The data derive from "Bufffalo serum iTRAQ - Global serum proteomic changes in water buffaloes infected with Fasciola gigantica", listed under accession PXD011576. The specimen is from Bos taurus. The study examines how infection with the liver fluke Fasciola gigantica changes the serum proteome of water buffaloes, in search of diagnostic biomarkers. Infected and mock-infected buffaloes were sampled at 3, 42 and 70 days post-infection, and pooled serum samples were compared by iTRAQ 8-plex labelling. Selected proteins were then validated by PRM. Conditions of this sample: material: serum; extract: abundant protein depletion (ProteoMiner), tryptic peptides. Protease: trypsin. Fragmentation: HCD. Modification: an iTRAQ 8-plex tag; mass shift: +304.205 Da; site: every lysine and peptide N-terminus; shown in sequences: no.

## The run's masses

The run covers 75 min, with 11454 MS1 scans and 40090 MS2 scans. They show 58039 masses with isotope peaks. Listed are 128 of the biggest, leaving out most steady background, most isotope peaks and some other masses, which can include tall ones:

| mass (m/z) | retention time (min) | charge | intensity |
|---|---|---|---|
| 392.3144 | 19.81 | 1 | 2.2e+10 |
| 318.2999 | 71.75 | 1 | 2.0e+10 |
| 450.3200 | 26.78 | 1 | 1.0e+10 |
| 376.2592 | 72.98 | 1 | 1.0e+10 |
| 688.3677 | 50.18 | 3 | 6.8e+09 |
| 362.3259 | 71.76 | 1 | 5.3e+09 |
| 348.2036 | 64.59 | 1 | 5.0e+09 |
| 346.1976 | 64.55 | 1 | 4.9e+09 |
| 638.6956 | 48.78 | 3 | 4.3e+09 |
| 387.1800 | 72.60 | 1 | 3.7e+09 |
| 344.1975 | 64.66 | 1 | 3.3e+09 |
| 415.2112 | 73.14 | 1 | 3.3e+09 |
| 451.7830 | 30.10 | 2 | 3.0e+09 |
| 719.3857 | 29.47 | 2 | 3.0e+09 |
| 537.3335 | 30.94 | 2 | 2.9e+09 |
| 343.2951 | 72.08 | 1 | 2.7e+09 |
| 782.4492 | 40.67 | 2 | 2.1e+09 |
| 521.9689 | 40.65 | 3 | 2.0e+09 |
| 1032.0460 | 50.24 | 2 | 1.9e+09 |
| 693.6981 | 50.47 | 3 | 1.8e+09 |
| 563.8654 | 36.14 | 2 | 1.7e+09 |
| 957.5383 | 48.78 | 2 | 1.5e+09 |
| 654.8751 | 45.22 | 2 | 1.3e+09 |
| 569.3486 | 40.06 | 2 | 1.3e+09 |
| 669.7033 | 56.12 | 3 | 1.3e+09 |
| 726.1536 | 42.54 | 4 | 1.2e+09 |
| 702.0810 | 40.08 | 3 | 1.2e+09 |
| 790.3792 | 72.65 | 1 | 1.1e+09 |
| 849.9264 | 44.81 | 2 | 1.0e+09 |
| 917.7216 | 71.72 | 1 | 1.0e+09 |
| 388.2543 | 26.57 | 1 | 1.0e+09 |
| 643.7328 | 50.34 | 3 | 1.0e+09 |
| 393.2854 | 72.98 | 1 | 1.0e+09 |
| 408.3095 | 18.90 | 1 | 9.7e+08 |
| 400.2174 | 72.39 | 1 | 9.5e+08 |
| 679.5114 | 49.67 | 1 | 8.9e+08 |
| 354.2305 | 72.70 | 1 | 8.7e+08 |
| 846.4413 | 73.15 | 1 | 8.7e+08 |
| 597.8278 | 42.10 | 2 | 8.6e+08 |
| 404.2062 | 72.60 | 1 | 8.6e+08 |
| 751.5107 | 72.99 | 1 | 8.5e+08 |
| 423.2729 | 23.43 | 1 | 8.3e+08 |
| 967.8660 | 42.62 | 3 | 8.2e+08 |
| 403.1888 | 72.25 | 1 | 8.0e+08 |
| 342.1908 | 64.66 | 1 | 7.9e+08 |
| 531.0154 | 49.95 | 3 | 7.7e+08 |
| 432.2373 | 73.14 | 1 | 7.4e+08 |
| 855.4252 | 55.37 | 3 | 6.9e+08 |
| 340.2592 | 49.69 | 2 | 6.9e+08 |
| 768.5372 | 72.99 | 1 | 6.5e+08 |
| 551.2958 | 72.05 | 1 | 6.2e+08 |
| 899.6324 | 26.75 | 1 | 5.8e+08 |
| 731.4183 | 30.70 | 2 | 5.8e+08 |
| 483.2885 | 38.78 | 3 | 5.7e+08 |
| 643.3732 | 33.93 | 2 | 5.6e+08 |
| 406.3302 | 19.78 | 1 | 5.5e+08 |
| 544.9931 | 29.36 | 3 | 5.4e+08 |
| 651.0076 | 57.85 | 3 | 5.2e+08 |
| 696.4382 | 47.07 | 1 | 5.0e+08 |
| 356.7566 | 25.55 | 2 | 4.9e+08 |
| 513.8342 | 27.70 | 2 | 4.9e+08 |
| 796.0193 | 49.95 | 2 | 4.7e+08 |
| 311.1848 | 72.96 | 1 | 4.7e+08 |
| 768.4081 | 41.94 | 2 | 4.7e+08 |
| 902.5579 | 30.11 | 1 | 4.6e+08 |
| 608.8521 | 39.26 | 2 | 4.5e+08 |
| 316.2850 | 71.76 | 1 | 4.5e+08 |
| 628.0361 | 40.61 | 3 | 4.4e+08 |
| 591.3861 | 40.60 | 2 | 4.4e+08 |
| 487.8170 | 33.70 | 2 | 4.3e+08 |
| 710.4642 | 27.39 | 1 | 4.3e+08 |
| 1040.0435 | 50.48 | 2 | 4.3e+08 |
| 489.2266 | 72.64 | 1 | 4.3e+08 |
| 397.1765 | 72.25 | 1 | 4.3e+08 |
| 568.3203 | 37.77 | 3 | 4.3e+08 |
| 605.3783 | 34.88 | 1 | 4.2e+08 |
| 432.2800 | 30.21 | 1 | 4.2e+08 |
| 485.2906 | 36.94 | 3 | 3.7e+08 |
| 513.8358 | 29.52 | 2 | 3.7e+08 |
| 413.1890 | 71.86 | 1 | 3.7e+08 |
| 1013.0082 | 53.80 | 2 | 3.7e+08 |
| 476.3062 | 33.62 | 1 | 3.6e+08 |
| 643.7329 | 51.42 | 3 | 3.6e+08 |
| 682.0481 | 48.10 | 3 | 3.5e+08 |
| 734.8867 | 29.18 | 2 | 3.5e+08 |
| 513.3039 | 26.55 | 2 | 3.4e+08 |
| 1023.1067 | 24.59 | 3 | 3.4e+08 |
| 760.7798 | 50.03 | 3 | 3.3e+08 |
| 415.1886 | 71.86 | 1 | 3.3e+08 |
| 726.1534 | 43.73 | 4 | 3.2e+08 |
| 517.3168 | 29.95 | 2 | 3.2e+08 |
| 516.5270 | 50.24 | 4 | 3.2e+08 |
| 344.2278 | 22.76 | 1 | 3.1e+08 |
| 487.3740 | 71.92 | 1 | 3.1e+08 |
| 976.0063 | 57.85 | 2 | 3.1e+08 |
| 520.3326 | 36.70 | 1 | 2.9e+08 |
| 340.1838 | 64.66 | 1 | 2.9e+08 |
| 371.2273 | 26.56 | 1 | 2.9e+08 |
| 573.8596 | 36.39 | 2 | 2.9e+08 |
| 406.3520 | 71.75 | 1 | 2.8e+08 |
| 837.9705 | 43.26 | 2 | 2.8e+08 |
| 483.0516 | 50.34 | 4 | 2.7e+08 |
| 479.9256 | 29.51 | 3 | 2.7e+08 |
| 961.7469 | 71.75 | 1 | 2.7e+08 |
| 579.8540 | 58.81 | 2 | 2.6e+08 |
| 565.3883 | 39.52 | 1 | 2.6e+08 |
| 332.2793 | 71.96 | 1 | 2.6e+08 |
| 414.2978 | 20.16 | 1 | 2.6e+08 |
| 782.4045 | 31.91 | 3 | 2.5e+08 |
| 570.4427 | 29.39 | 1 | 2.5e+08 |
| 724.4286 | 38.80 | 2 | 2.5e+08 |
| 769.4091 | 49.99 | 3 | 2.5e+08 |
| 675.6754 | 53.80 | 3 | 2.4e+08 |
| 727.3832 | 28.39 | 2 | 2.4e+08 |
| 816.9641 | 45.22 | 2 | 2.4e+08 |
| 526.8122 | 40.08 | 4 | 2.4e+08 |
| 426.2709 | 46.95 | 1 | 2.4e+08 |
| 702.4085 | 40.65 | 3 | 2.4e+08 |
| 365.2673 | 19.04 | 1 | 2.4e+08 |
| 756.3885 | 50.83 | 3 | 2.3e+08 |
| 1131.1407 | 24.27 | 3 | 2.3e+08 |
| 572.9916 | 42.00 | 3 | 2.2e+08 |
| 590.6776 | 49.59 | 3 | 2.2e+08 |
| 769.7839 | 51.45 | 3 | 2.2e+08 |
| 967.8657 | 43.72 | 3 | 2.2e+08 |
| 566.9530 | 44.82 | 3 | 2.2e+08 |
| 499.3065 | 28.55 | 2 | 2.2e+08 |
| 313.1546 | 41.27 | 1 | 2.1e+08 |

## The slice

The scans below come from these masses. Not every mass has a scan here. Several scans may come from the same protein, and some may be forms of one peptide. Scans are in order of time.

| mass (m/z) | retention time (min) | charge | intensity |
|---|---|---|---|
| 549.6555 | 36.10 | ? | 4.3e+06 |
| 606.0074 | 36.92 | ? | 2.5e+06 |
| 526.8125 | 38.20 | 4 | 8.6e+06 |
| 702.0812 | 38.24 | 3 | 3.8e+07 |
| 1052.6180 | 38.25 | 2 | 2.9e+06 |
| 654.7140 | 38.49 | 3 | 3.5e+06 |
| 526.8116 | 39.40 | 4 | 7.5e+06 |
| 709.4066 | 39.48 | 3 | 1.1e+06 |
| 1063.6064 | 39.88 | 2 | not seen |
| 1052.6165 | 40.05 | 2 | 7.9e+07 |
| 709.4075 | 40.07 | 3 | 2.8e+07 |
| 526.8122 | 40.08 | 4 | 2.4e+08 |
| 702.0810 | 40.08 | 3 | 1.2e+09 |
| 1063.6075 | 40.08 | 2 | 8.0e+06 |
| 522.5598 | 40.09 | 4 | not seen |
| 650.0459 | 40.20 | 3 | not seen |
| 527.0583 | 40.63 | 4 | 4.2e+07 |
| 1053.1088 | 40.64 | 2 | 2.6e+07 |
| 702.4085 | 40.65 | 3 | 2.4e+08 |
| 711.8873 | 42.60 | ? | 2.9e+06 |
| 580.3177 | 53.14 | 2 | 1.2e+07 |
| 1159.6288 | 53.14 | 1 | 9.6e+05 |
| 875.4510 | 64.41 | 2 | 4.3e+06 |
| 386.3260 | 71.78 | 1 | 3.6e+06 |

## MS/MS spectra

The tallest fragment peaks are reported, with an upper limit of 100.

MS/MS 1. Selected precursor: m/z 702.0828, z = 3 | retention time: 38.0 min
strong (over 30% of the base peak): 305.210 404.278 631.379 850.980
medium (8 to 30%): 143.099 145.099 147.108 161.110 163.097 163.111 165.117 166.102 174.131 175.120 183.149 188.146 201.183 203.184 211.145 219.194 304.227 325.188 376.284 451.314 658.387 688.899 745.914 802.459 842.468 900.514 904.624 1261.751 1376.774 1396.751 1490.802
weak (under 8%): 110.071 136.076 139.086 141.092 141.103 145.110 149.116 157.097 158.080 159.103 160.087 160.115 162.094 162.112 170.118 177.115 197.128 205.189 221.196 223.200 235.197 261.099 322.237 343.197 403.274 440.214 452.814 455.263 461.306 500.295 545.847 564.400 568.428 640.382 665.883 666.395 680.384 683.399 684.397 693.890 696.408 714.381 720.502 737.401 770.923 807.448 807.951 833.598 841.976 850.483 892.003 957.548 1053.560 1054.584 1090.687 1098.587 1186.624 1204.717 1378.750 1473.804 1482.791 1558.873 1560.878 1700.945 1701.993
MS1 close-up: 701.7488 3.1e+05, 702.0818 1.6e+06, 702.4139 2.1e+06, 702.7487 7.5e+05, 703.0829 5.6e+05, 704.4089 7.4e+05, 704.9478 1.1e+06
Fragment assignments: 175.12 = y1 +R | 720.50 = y3 +LK | 833.60 = y4 +I | 904.62 = y5 +A | 452.81 = y5 2+ | 1090.69 = y7 +GE | 545.85 = y7 2+ | 1204.72 = y8 +N | 1261.75 = y9 +G | 631.38 = y9 2+ | 1376.77 = y10 +D | 688.90 = y10 2+ | 1490.80 = y11 +N | 745.91 = y11 2+ | 802.46 = y12 2+ +I | 1700.95 = y13 +P | 850.98 = y13 2+ | 404.28 = b1 +V | 900.51 = b6 | 680.38 = y10-NH3 2+ | 1473.80 = y11-NH3 | 737.40 = y11-NH3 2+ | 841.98 = y13-H2O 2+ | 842.47 = y13-NH3 2+ | 1053.56 = b8-H2O | 376.28 = a1 | 696.41 = precursor-NH3 3+ | 183.15 = PI-CO internal | 211.15 = PI internal | 325.19 = PIN internal | 440.21 = PIND internal | 305.21 = tag ion
Suggested sequence: VPINDGNGEAILKR [99%]

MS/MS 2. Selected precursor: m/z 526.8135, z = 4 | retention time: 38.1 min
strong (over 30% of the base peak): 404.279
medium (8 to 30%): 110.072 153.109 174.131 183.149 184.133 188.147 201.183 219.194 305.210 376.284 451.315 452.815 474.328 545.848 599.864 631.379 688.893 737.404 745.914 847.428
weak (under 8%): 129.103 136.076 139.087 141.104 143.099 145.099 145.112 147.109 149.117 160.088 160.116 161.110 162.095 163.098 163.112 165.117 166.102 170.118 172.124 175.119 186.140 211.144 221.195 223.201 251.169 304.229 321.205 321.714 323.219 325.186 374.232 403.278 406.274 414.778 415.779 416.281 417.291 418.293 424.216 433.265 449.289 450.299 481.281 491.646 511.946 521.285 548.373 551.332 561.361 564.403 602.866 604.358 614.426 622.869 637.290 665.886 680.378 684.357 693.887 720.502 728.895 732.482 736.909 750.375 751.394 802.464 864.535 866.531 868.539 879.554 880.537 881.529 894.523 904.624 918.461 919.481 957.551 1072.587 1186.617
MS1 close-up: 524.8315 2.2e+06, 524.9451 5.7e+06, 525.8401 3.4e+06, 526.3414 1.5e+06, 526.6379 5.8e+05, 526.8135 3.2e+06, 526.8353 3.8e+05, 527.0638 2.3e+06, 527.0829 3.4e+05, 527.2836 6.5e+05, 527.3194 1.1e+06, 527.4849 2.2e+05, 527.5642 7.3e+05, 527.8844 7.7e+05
The same neutral mass as scan 1, at another charge and at about the same time. Shared peaks include that scan's y3, y5, y5 2+, y7 2+, y9 2+, y10 2+, y11 2+ and y12 2+.
Fragment assignments: 175.12 = y1 +R | 720.50 = y3 +LK | 904.62 = y5 +AI | 452.82 = y5 2+ | 545.85 = y7 2+ +GE | 602.87 = y8 2+ +N | 631.38 = y9 2+ +G | 688.89 = y10 2+ +D | 745.91 = y11 2+ +N | 802.46 = y12 2+ +I | 404.28 = b1 +V | 622.87 = y9-NH3 2+ | 680.38 = y10-NH3 2+ | 736.91 = y11-H2O 2+ | 737.40 = y11-NH3 2+ | 376.28 = a1 | 325.19 = PIN internal | 305.21 = tag ion
Suggested sequence: VPINDGNGEAILKR [99%]

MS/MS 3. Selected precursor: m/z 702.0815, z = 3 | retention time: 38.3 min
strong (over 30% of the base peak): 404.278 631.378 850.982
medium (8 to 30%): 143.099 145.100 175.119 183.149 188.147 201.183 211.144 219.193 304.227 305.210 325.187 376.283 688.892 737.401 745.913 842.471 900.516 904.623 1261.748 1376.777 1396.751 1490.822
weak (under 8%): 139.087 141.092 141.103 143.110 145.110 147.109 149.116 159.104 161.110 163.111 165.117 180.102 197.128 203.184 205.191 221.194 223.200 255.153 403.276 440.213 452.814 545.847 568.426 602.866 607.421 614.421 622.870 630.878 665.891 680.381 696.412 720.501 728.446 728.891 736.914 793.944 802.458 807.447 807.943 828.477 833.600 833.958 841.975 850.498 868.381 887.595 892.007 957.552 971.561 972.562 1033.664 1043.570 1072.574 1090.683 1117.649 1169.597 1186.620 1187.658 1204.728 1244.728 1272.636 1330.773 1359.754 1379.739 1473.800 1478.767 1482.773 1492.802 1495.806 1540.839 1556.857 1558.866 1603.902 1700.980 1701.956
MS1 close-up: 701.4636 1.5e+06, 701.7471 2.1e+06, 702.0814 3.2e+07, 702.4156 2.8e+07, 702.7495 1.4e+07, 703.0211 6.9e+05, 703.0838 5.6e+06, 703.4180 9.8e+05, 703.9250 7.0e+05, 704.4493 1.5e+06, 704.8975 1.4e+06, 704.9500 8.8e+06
Same neutral mass as scan 2, at another charge and at about the same time. The peaks in common include that scan's y5, y5 2+, y7 2+, y8 2+, y9 2+, y10 2+, y11 2+ and y12 2+.
Fragment assignments: 175.12 = y1 +R | 607.42 = y2 +K | 720.50 = y3 +L | 904.62 = y5 +AI | 452.81 = y5 2+ | 1033.66 = y6 +E | 1090.68 = y7 +G | 545.85 = y7 2+ | 1204.73 = y8 +N | 602.87 = y8 2+ | 1261.75 = y9 +G | 631.38 = y9 2+ | 1376.78 = y10 +D | 688.89 = y10 2+ | 1490.82 = y11 +N | 745.91 = y11 2+ | 1603.90 = y12 +I | 802.46 = y12 2+ | 850.98 = y13 2+ +P | 404.28 = b1 +V | 614.42 = b3 +PI | 887.60 = y5-NH3 | 1244.73 = y9-NH3 | 622.87 = y9-NH3 2+ | 1359.75 = y10-NH3 | 680.38 = y10-NH3 2+ | 1473.80 = y11-NH3 | 736.91 = y11-H2O 2+ | 737.40 = y11-NH3 2+ | 793.94 = y12-NH3 2+ | 841.98 = y13-H2O 2+ | 842.47 = y13-NH3 2+ | 376.28 = a1 | 696.41 = precursor-NH3 3+ | 183.15 = PI-CO internal | 211.14 = PI internal | 325.19 = PIN internal | 440.21 = PIND internal | 305.21 = tag ion
Suggested sequence: VPINDGNGEAILKR [99%]

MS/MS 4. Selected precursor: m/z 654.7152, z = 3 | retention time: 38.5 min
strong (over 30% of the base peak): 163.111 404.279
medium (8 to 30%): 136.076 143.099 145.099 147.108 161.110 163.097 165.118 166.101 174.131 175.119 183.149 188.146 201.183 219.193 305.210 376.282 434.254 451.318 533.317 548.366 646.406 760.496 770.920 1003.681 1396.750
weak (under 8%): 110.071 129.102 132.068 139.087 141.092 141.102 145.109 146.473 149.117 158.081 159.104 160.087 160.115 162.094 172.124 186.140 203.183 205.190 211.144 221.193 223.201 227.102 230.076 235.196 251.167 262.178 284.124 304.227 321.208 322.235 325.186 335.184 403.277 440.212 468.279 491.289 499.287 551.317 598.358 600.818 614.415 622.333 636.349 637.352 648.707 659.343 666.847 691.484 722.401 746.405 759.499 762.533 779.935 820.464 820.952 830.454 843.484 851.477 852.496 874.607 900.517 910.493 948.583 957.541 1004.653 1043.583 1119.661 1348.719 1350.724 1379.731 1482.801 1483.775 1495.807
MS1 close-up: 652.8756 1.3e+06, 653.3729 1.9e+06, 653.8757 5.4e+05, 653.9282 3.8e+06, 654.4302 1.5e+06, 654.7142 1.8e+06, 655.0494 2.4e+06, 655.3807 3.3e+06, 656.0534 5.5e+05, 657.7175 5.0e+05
Fragment assignments: none
Suggested sequence: no reliable match

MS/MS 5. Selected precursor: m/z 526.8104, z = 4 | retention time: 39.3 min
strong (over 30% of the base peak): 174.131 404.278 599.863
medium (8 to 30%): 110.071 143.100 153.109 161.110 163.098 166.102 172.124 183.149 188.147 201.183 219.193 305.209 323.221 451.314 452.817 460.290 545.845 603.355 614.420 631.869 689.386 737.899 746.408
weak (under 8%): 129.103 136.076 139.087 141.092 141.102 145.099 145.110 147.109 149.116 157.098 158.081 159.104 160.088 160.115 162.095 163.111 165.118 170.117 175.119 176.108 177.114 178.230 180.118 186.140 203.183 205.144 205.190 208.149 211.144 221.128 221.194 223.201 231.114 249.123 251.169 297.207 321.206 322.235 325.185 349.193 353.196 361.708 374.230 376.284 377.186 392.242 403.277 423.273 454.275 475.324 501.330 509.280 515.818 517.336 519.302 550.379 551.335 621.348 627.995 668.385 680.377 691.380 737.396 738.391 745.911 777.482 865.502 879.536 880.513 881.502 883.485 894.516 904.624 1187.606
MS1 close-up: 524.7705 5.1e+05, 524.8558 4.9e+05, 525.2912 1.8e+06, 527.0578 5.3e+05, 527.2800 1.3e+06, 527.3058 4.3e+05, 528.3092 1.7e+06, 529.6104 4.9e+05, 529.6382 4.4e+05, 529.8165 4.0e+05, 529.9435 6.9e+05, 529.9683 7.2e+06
Same neutral mass as scan 3, at another charge. Shared peaks include scan 3's b1, b3, y1, y5, y5 2+, y7 2+ and y11 2+.
Fragment assignments: 175.12 = y1 +R | 904.62 = y5 | 452.82 = y5 2+ | 517.34 = y6 2+ +E | 545.85 = y7 2+ +G | 745.91 = y11 2+ | 404.28 = b1 +V | 501.33 = b2 +P | 614.42 = b3 +I | 680.38 = y10-NH3 2+ | 737.40 = y11-NH3 2+ | 883.49 = b6-NH3 | 376.28 = a1 | 325.19 = PIN internal | 305.21 = tag ion
Suggested sequence: VPINDGNGEAILKR [99%]

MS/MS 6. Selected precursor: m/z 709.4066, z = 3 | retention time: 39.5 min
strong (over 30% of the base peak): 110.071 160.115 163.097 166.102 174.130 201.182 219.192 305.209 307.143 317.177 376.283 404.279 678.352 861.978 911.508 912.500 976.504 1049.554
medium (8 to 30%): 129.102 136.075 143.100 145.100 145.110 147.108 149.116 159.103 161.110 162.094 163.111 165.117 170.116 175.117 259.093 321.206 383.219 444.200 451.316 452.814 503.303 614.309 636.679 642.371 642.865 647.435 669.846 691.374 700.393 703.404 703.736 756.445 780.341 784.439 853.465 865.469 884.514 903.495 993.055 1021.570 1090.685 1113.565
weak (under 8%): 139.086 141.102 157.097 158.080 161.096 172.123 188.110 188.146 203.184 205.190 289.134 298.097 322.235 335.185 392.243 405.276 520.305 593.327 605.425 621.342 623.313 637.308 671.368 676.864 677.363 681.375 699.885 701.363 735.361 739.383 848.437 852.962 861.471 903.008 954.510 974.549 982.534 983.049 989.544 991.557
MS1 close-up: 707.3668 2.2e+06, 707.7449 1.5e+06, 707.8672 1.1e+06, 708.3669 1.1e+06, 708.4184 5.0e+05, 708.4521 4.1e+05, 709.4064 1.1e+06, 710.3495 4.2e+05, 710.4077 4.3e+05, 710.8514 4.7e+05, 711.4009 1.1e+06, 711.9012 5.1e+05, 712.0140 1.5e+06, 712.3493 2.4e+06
Fragment assignments: 175.12 = y1 +R | 452.81 = y5 2+ | 1090.69 = y7 +GE | 699.89 = y10 2+ +D(na)GN | 861.98 = y13 2+ +PIN | 404.28 = b1 +V | 865.47 = b5 | 691.37 = y10-NH3 2+ | 852.96 = y13-H2O 2+ | 853.47 = y13-NH3 2+ | 848.44 = b5-NH3 | 376.28 = a1 | 703.40 = precursor-H2O 3+ | 703.74 = precursor-NH3 3+ | 700.39 = y10 2+ 13C
Suggested sequence: VPINDGNGEAILKR with a sodium ion in place of a proton (+21.982 Da); the site is not settled [35%]

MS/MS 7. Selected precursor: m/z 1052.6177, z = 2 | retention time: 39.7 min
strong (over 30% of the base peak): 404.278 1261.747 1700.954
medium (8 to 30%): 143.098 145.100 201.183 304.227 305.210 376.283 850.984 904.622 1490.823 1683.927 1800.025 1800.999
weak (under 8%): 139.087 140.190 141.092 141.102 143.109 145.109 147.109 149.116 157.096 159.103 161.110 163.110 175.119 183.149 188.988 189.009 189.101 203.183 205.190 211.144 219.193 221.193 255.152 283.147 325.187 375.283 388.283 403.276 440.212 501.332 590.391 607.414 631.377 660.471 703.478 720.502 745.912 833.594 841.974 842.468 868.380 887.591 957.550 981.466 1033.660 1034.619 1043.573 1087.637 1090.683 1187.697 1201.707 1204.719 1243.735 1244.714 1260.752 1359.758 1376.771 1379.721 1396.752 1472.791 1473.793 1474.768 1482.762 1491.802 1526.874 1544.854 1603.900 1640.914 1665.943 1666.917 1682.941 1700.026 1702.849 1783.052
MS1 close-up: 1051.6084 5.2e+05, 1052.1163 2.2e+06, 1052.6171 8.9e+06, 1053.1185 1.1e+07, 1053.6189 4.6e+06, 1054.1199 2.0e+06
Same neutral mass as scan 3, at another charge. Shared peaks include that scan's y8, y9, y9 2+, y10, y11, y11 2+, y12 and y13 2+.
Fragment assignments: 175.12 = y1 +R | 607.41 = y2 +K | 720.50 = y3 +L | 833.59 = y4 +I | 904.62 = y5 +A | 1033.66 = y6 +E | 1090.68 = y7 +G | 1204.72 = y8 +N | 1261.75 = y9 +G | 631.38 = y9 2+ | 1376.77 = y10 +D | 1490.82 = y11 +N | 745.91 = y11 2+ | 1603.90 = y12 +I | 1700.95 = y13 +P | 850.98 = y13 2+ | 404.28 = b1 +V | 501.33 = b2 +P | 590.39 = y2-NH3 | 703.48 = y3-NH3 | 887.59 = y5-NH3 | 1187.70 = y8-NH3 | 1243.74 = y9-H2O | 1244.71 = y9-NH3 | 1359.76 = y10-NH3 | 1472.79 = y11-H2O | 1473.79 = y11-NH3 | 1682.94 = y13-H2O | 1683.93 = y13-NH3 | 841.97 = y13-H2O 2+ | 842.47 = y13-NH3 2+ | 376.28 = a1 | 183.15 = PI-CO internal | 211.14 = PI internal | 325.19 = PIN internal | 440.21 = PIND internal | 305.21 = tag ion
Suggested sequence: VPINDGNGEAILKR [99%]

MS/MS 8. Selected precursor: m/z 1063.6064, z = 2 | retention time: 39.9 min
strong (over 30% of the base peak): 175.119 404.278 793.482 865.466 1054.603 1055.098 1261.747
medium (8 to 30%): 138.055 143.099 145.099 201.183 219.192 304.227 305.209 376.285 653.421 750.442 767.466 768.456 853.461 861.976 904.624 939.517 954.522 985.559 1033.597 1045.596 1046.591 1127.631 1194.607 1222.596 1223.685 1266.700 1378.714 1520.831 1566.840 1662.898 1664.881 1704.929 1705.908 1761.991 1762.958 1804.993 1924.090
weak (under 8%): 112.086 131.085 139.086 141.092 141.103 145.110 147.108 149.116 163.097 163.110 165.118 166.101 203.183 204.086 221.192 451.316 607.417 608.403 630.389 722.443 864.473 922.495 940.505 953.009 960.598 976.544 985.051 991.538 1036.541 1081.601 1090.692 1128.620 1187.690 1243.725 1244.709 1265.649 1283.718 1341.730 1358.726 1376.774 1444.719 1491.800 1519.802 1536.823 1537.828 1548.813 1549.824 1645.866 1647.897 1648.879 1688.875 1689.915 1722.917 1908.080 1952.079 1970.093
Fragment assignments: none
Suggested sequence: no confident match

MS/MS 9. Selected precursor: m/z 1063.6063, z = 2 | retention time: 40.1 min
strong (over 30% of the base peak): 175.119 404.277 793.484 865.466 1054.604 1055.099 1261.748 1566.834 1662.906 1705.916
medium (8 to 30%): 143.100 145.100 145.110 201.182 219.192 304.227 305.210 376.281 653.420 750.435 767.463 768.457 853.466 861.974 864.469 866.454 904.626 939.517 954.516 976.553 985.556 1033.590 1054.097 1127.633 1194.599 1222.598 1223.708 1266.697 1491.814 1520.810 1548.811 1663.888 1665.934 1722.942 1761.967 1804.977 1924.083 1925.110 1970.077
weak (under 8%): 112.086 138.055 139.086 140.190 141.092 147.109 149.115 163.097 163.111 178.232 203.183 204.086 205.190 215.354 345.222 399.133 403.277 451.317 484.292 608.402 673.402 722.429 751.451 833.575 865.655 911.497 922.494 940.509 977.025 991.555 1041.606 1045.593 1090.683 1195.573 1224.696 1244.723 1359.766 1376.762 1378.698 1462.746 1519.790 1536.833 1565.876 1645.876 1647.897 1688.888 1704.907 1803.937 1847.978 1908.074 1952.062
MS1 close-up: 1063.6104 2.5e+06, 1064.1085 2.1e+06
Fragment assignments: none
Suggested sequence: no reliable match

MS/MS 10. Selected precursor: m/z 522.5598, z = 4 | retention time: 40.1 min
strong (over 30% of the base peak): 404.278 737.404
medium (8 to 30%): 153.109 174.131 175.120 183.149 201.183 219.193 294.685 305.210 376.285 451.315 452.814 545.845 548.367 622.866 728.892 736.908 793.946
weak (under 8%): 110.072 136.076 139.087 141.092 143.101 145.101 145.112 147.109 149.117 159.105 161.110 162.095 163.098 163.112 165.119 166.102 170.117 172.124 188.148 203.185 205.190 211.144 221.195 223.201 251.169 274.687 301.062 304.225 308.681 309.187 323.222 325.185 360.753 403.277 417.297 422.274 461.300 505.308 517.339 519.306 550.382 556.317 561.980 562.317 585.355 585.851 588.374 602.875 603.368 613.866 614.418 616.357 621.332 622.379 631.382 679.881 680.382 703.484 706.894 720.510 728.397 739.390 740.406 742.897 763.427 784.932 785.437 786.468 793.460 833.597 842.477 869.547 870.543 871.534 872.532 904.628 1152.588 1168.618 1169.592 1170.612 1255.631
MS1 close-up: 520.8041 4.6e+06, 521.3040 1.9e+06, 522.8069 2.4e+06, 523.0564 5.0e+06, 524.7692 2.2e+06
Fragment assignments: none
Suggested sequence: unknown

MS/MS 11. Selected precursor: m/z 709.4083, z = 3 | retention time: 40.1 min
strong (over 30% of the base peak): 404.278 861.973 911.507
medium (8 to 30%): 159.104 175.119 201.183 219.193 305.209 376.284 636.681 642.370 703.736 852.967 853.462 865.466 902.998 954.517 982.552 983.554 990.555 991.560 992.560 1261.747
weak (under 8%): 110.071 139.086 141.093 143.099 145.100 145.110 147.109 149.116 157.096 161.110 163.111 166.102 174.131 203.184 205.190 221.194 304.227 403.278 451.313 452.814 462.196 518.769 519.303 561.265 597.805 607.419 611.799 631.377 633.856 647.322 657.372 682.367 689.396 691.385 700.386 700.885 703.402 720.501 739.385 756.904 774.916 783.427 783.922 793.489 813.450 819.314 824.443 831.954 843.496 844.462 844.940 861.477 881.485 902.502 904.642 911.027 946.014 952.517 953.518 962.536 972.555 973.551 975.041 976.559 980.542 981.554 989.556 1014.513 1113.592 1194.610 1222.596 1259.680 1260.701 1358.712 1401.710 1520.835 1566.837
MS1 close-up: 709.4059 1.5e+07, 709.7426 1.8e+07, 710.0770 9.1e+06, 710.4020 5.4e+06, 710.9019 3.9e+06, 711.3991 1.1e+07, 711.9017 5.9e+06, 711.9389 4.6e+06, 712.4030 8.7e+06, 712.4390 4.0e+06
Relative to scan 1, this peptide measures about 21.98 Da heavier. The peaks in common include scan 1's b1, y1, y3, y5 2+, y9 and y9 2+. Shifted by that mass, divided by the ion's charge: scan 1's y11 2+ to 756.90, y12 2+ to 813.45, y13 2+ to 861.97.
Fragment assignments: 175.12 = y1 +R | 607.42 = y2 +K | 720.50 = y3 +L | 452.81 = y5 2+ +AI | 1261.75 = y9 | 631.38 = y9 2+ | 756.90 = y11 2+ +ND(na) | 813.45 = y12 2+ +I | 861.97 = y13 2+ +P | 404.28 = b1 +V | 865.47 = b5 | 1222.60 = b9 | 976.56 = b13 2+ | 852.97 = y13-H2O 2+ | 853.46 = y13-NH3 2+ | 376.28 = a1 | 703.40 = precursor-H2O 3+ | 703.74 = precursor-NH3 3+ | 462.20 = PIND(na) internal | 305.21 = tag ion
Suggested sequence: VPINDGNGEAILKR and a sodium ion in place of a proton (+21.982 Da), position not fixed by the fragments [90%]

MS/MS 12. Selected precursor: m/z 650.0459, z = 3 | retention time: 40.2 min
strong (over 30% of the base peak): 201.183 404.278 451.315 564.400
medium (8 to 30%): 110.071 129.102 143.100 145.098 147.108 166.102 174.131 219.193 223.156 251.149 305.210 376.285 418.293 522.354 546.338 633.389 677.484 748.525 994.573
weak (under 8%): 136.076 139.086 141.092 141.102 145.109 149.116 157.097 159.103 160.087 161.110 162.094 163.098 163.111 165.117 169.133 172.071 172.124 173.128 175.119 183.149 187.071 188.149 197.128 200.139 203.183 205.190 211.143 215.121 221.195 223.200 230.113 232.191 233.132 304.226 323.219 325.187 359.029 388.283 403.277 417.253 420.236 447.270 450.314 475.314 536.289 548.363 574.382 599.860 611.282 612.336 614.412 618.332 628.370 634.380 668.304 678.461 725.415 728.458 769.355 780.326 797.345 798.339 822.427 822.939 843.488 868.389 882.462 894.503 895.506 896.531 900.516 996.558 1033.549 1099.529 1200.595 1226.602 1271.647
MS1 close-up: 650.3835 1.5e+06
Relative to scan 5, this peptide measures about 156.10 Da lighter. Recurring here: scan 5's b1 and b3. Moved by the same mass: scan 5's y5 to 748.53 (y4 here).
Fragment assignments: 451.32 = y1 +K | 564.40 = y2 +L | 677.48 = y3 +I | 748.53 = y4 +A | 404.28 = b1 +V | 614.41 = b3 +PI | 728.46 = b4 +N | 843.49 = b5 +D | 900.52 = b6 +G | 1200.60 = b9 +NGE | 1271.65 = b10 +A | 996.56 = b7-H2O | 376.29 = a1 | 325.19 = PIN internal | 305.21 = tag ion
Suggested sequence: VPINDGNGEAILK [99%]

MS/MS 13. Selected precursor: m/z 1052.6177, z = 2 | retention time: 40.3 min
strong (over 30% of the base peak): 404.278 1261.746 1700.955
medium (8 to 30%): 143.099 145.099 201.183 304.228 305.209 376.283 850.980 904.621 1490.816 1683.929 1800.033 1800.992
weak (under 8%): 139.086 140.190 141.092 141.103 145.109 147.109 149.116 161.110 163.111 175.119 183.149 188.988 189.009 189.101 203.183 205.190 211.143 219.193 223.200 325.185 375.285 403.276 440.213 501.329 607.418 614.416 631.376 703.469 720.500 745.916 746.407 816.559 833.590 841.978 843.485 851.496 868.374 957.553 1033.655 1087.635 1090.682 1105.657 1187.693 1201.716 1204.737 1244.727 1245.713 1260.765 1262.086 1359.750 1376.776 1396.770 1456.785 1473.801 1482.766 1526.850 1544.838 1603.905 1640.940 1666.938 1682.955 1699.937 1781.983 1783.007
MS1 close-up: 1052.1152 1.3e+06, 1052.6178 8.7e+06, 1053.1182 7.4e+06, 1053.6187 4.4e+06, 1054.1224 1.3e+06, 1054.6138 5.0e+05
The same precursor as scan 7. The peaks in common include scan 7's y9, y9 2+, y10, y11, y11 2+, y12, y13 and y13 2+.
Fragment assignments: 175.12 = y1 +R | 607.42 = y2 +K | 720.50 = y3 +L | 833.59 = y4 +I | 904.62 = y5 +A | 1033.66 = y6 +E | 1090.68 = y7 +G | 1204.74 = y8 +N | 1261.75 = y9 +G | 631.38 = y9 2+ | 1376.78 = y10 +D | 1490.82 = y11 +N | 745.92 = y11 2+ | 1603.91 = y12 +I | 1700.96 = y13 +P | 850.98 = y13 2+ | 404.28 = b1 +V | 501.33 = b2 +P | 614.42 = b3 +I | 843.49 = b5 +ND | 703.47 = y3-NH3 | 816.56 = y4-NH3 | 1187.69 = y8-NH3 | 1244.73 = y9-NH3 | 1359.75 = y10-NH3 | 1473.80 = y11-NH3 | 1682.96 = y13-H2O | 1683.93 = y13-NH3 | 841.98 = y13-H2O 2+ | 376.28 = a1 | 183.15 = PI-CO internal | 211.14 = PI internal | 325.19 = PIN internal | 440.21 = PIND internal | 305.21 = tag ion
Suggested sequence: VPINDGNGEAILKR [99%]

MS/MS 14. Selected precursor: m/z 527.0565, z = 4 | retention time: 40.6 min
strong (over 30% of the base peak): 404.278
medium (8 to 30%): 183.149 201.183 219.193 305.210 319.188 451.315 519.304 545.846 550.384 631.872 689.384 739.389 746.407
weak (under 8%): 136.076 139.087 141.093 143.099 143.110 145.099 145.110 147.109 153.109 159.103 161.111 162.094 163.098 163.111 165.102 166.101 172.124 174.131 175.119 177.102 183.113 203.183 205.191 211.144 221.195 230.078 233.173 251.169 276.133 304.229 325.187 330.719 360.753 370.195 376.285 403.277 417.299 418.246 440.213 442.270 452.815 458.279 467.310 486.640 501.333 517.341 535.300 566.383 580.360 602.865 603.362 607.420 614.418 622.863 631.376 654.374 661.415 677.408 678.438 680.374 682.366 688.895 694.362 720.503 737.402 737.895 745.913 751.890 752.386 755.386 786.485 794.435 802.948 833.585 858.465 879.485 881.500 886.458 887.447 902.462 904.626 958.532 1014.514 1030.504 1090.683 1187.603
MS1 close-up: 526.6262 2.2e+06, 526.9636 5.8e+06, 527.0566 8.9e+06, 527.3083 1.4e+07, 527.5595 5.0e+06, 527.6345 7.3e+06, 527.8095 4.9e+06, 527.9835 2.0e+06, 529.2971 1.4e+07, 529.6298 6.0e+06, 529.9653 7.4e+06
Against scan 1, this peptide measures about 0.97 Da heavier. Recurring here: that scan's b1, y1, y3, y4, y5, y5 2+, y7 and y7 2+. Moved by the same mass, divided by the ion's charge: that scan's y9 2+ to 631.87, y10 2+ to 689.38, y11 2+ to 746.41, y12 2+ to 802.95.
Fragment assignments: 175.12 = y1 +R | 607.42 = y2 +K | 720.50 = y3 +L | 360.75 = y3 2+ | 833.59 = y4 +I | 417.30 = y4 2+ | 904.63 = y5 +A | 452.82 = y5 2+ | 517.34 = y6 2+ +E | 1090.68 = y7 +G | 545.85 = y7 2+ | 603.36 = y8 2+ +N(deam) | 631.87 = y9 2+ +G | 689.38 = y10 2+ +D | 746.41 = y11 2+ +N | 802.95 = y12 2+ +I | 404.28 = b1 +V | 501.33 = b2 +P | 614.42 = b3 +I | 622.86 = y9-H2O 2+ | 680.37 = y10-H2O 2+ | 737.40 = y11-H2O 2+ | 737.90 = y11-NH3 2+ | 794.44 = y12-NH3 2+ | 376.29 = a1 | 183.15 = PI-CO internal | 211.14 = PI internal | 230.08 = ND internal | 325.19 = PIN internal | 440.21 = PIND internal | 305.21 = tag ion
Suggested sequence: VPINDGN(deam)GEAILKR [98%]

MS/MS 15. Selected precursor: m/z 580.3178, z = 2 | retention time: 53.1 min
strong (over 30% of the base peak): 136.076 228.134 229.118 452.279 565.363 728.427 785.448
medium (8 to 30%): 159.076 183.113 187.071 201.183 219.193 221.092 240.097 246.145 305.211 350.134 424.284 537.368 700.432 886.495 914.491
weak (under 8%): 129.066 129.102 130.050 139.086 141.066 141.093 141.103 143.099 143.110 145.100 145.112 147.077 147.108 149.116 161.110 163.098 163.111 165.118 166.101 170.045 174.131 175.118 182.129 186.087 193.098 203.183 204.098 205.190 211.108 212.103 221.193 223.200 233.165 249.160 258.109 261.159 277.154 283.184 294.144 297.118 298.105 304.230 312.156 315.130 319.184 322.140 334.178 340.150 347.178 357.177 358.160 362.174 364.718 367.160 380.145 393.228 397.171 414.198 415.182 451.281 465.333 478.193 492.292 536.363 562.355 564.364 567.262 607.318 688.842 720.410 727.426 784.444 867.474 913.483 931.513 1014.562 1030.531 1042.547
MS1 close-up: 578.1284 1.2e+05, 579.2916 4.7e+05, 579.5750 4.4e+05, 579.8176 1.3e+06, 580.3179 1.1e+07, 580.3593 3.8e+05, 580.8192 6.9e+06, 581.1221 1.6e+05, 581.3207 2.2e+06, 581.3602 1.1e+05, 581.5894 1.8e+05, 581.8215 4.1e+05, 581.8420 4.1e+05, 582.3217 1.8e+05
Fragment assignments: 246.15 = y2 +QV | 452.28 = b1 +F | 565.36 = b2 +L | 728.43 = b3 +Y | 785.45 = b4 +G | 914.49 = b5 +E | 1042.55 = b6 +Q | 228.13 = y2-H2O | 229.12 = y2-NH3 | 357.18 = y3-H2O | 358.16 = y3-NH3 | 414.20 = y4-H2O | 415.18 = y4-NH3 | 424.28 = a1 | 537.37 = a2 | 700.43 = a3 | 886.50 = a5 | 159.08 = GE-CO internal | 187.07 = GE internal | 193.10 = YG-CO internal | 221.09 = YG internal | 240.10 = EQ-H2O internal | 249.16 = LY-CO internal | 258.11 = EQ internal | 277.15 = LY internal | 297.12 = GEQ-H2O internal | 315.13 = GEQ internal | 334.18 = LYG internal | 350.13 = YGE internal | 478.19 = YGEQ internal | 136.08 = imm. Y | 305.21 = tag ion
Suggested sequence: FLYGEQV [98%]

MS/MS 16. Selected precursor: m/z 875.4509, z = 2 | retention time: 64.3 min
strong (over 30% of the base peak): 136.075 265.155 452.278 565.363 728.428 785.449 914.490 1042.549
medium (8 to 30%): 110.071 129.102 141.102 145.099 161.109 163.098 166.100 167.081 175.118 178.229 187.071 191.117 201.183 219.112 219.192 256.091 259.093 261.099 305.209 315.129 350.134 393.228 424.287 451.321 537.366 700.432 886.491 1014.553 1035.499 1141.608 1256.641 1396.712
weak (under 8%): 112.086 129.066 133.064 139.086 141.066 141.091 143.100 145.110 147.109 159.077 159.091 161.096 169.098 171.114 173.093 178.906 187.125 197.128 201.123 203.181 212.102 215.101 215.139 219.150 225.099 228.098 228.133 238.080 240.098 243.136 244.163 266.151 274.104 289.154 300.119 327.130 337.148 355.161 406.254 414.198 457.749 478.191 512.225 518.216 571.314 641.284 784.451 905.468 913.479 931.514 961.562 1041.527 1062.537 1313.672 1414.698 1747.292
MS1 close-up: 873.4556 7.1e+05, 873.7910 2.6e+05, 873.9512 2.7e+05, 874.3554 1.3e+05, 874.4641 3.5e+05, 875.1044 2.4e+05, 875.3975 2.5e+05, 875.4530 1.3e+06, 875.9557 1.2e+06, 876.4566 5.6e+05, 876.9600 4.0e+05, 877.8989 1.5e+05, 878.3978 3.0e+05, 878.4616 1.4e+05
Compared with scan 15, this peptide measures about 590.27 Da heavier. Shared peaks include that scan's b1, b2, b3, b4, b5 and b6.
Fragment assignments: 265.16 = y2 +FV | 452.28 = b1 +F | 565.36 = b2 +L | 728.43 = b3 +Y | 785.45 = b4 +G | 914.49 = b5 +E | 1042.55 = b6 +Q | 1141.61 = b7 +V | 1256.64 = b8 +D | 1313.67 = b9 +G | 1414.70 = b10 +T | 1396.71 = b10-H2O | 424.29 = a1 | 537.37 = a2 | 700.43 = a3 | 886.49 = a5 | 1014.55 = a6 | 141.07 = GT-H2O internal | 159.08 = GT internal | 173.09 = TA internal | 187.07 = GE internal | 191.12 = AF-CO internal | 215.10 = VD internal | 219.11 = AF internal | 228.13 = QV internal | 256.09 = DGT-H2O internal | 274.10 = DGT internal | 315.13 = GEQ internal | 350.13 = YGE internal | 414.20 = GEQV internal | 478.19 = YGEQ internal | 136.08 = imm. Y
Suggested sequence: FLYGEQVDGTAFV [99%]

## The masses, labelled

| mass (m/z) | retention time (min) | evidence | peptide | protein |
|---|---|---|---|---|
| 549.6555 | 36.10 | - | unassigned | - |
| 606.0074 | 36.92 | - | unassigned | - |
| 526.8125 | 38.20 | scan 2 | VPINDGNGEAILKR | C3 |
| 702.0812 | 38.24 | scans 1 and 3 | VPINDGNGEAILKR | C3 |
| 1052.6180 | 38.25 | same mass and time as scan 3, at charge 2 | VPINDGNGEAILKR | C3 |
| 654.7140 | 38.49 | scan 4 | unassigned | - |
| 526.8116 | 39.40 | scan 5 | VPINDGNGEAILKR | C3 |
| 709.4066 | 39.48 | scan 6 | VPINDGNGEAILKR with a sodium ion in place of a proton (+21.982 Da); the site is not settled (only a guess) | C3, if the peptide is right |
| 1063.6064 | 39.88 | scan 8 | unassigned | - |
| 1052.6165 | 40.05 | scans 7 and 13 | VPINDGNGEAILKR | C3 |
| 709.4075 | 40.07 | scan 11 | VPINDGNGEAILKR, carrying a sodium ion in place of a proton (+21.982 Da) at an undetermined site | C3 |
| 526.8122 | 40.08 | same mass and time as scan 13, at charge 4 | VPINDGNGEAILKR | C3 |
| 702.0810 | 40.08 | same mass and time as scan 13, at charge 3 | VPINDGNGEAILKR | C3 |
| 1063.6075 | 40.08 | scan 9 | unassigned | - |
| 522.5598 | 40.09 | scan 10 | unassigned | - |
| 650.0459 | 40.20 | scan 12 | VPINDGNGEAILK | C3 |
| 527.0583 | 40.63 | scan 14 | VPINDGN(deam)GEAILKR | C3 |
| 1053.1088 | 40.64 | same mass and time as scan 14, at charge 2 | VPINDGN(deam)GEAILKR | C3 |
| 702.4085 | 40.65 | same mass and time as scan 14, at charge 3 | VPINDGN(deam)GEAILKR | C3 |
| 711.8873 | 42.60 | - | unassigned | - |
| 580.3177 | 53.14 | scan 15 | FLYGEQV | C3 |
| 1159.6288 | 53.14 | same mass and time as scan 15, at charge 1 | FLYGEQV | C3 |
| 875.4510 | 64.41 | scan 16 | FLYGEQVDGTAFV | C3 |
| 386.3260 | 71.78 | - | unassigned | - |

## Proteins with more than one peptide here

- Scans 1, 2, 3, 5, 7, 11, 12, 13, 14, 15 and 16: 4 peptides of Complement C3 (C3, Q2UVX4, Bos taurus). These scans cover residues 258-270 and 290-303 of its 1661 residues. Scan 6 may belong here too.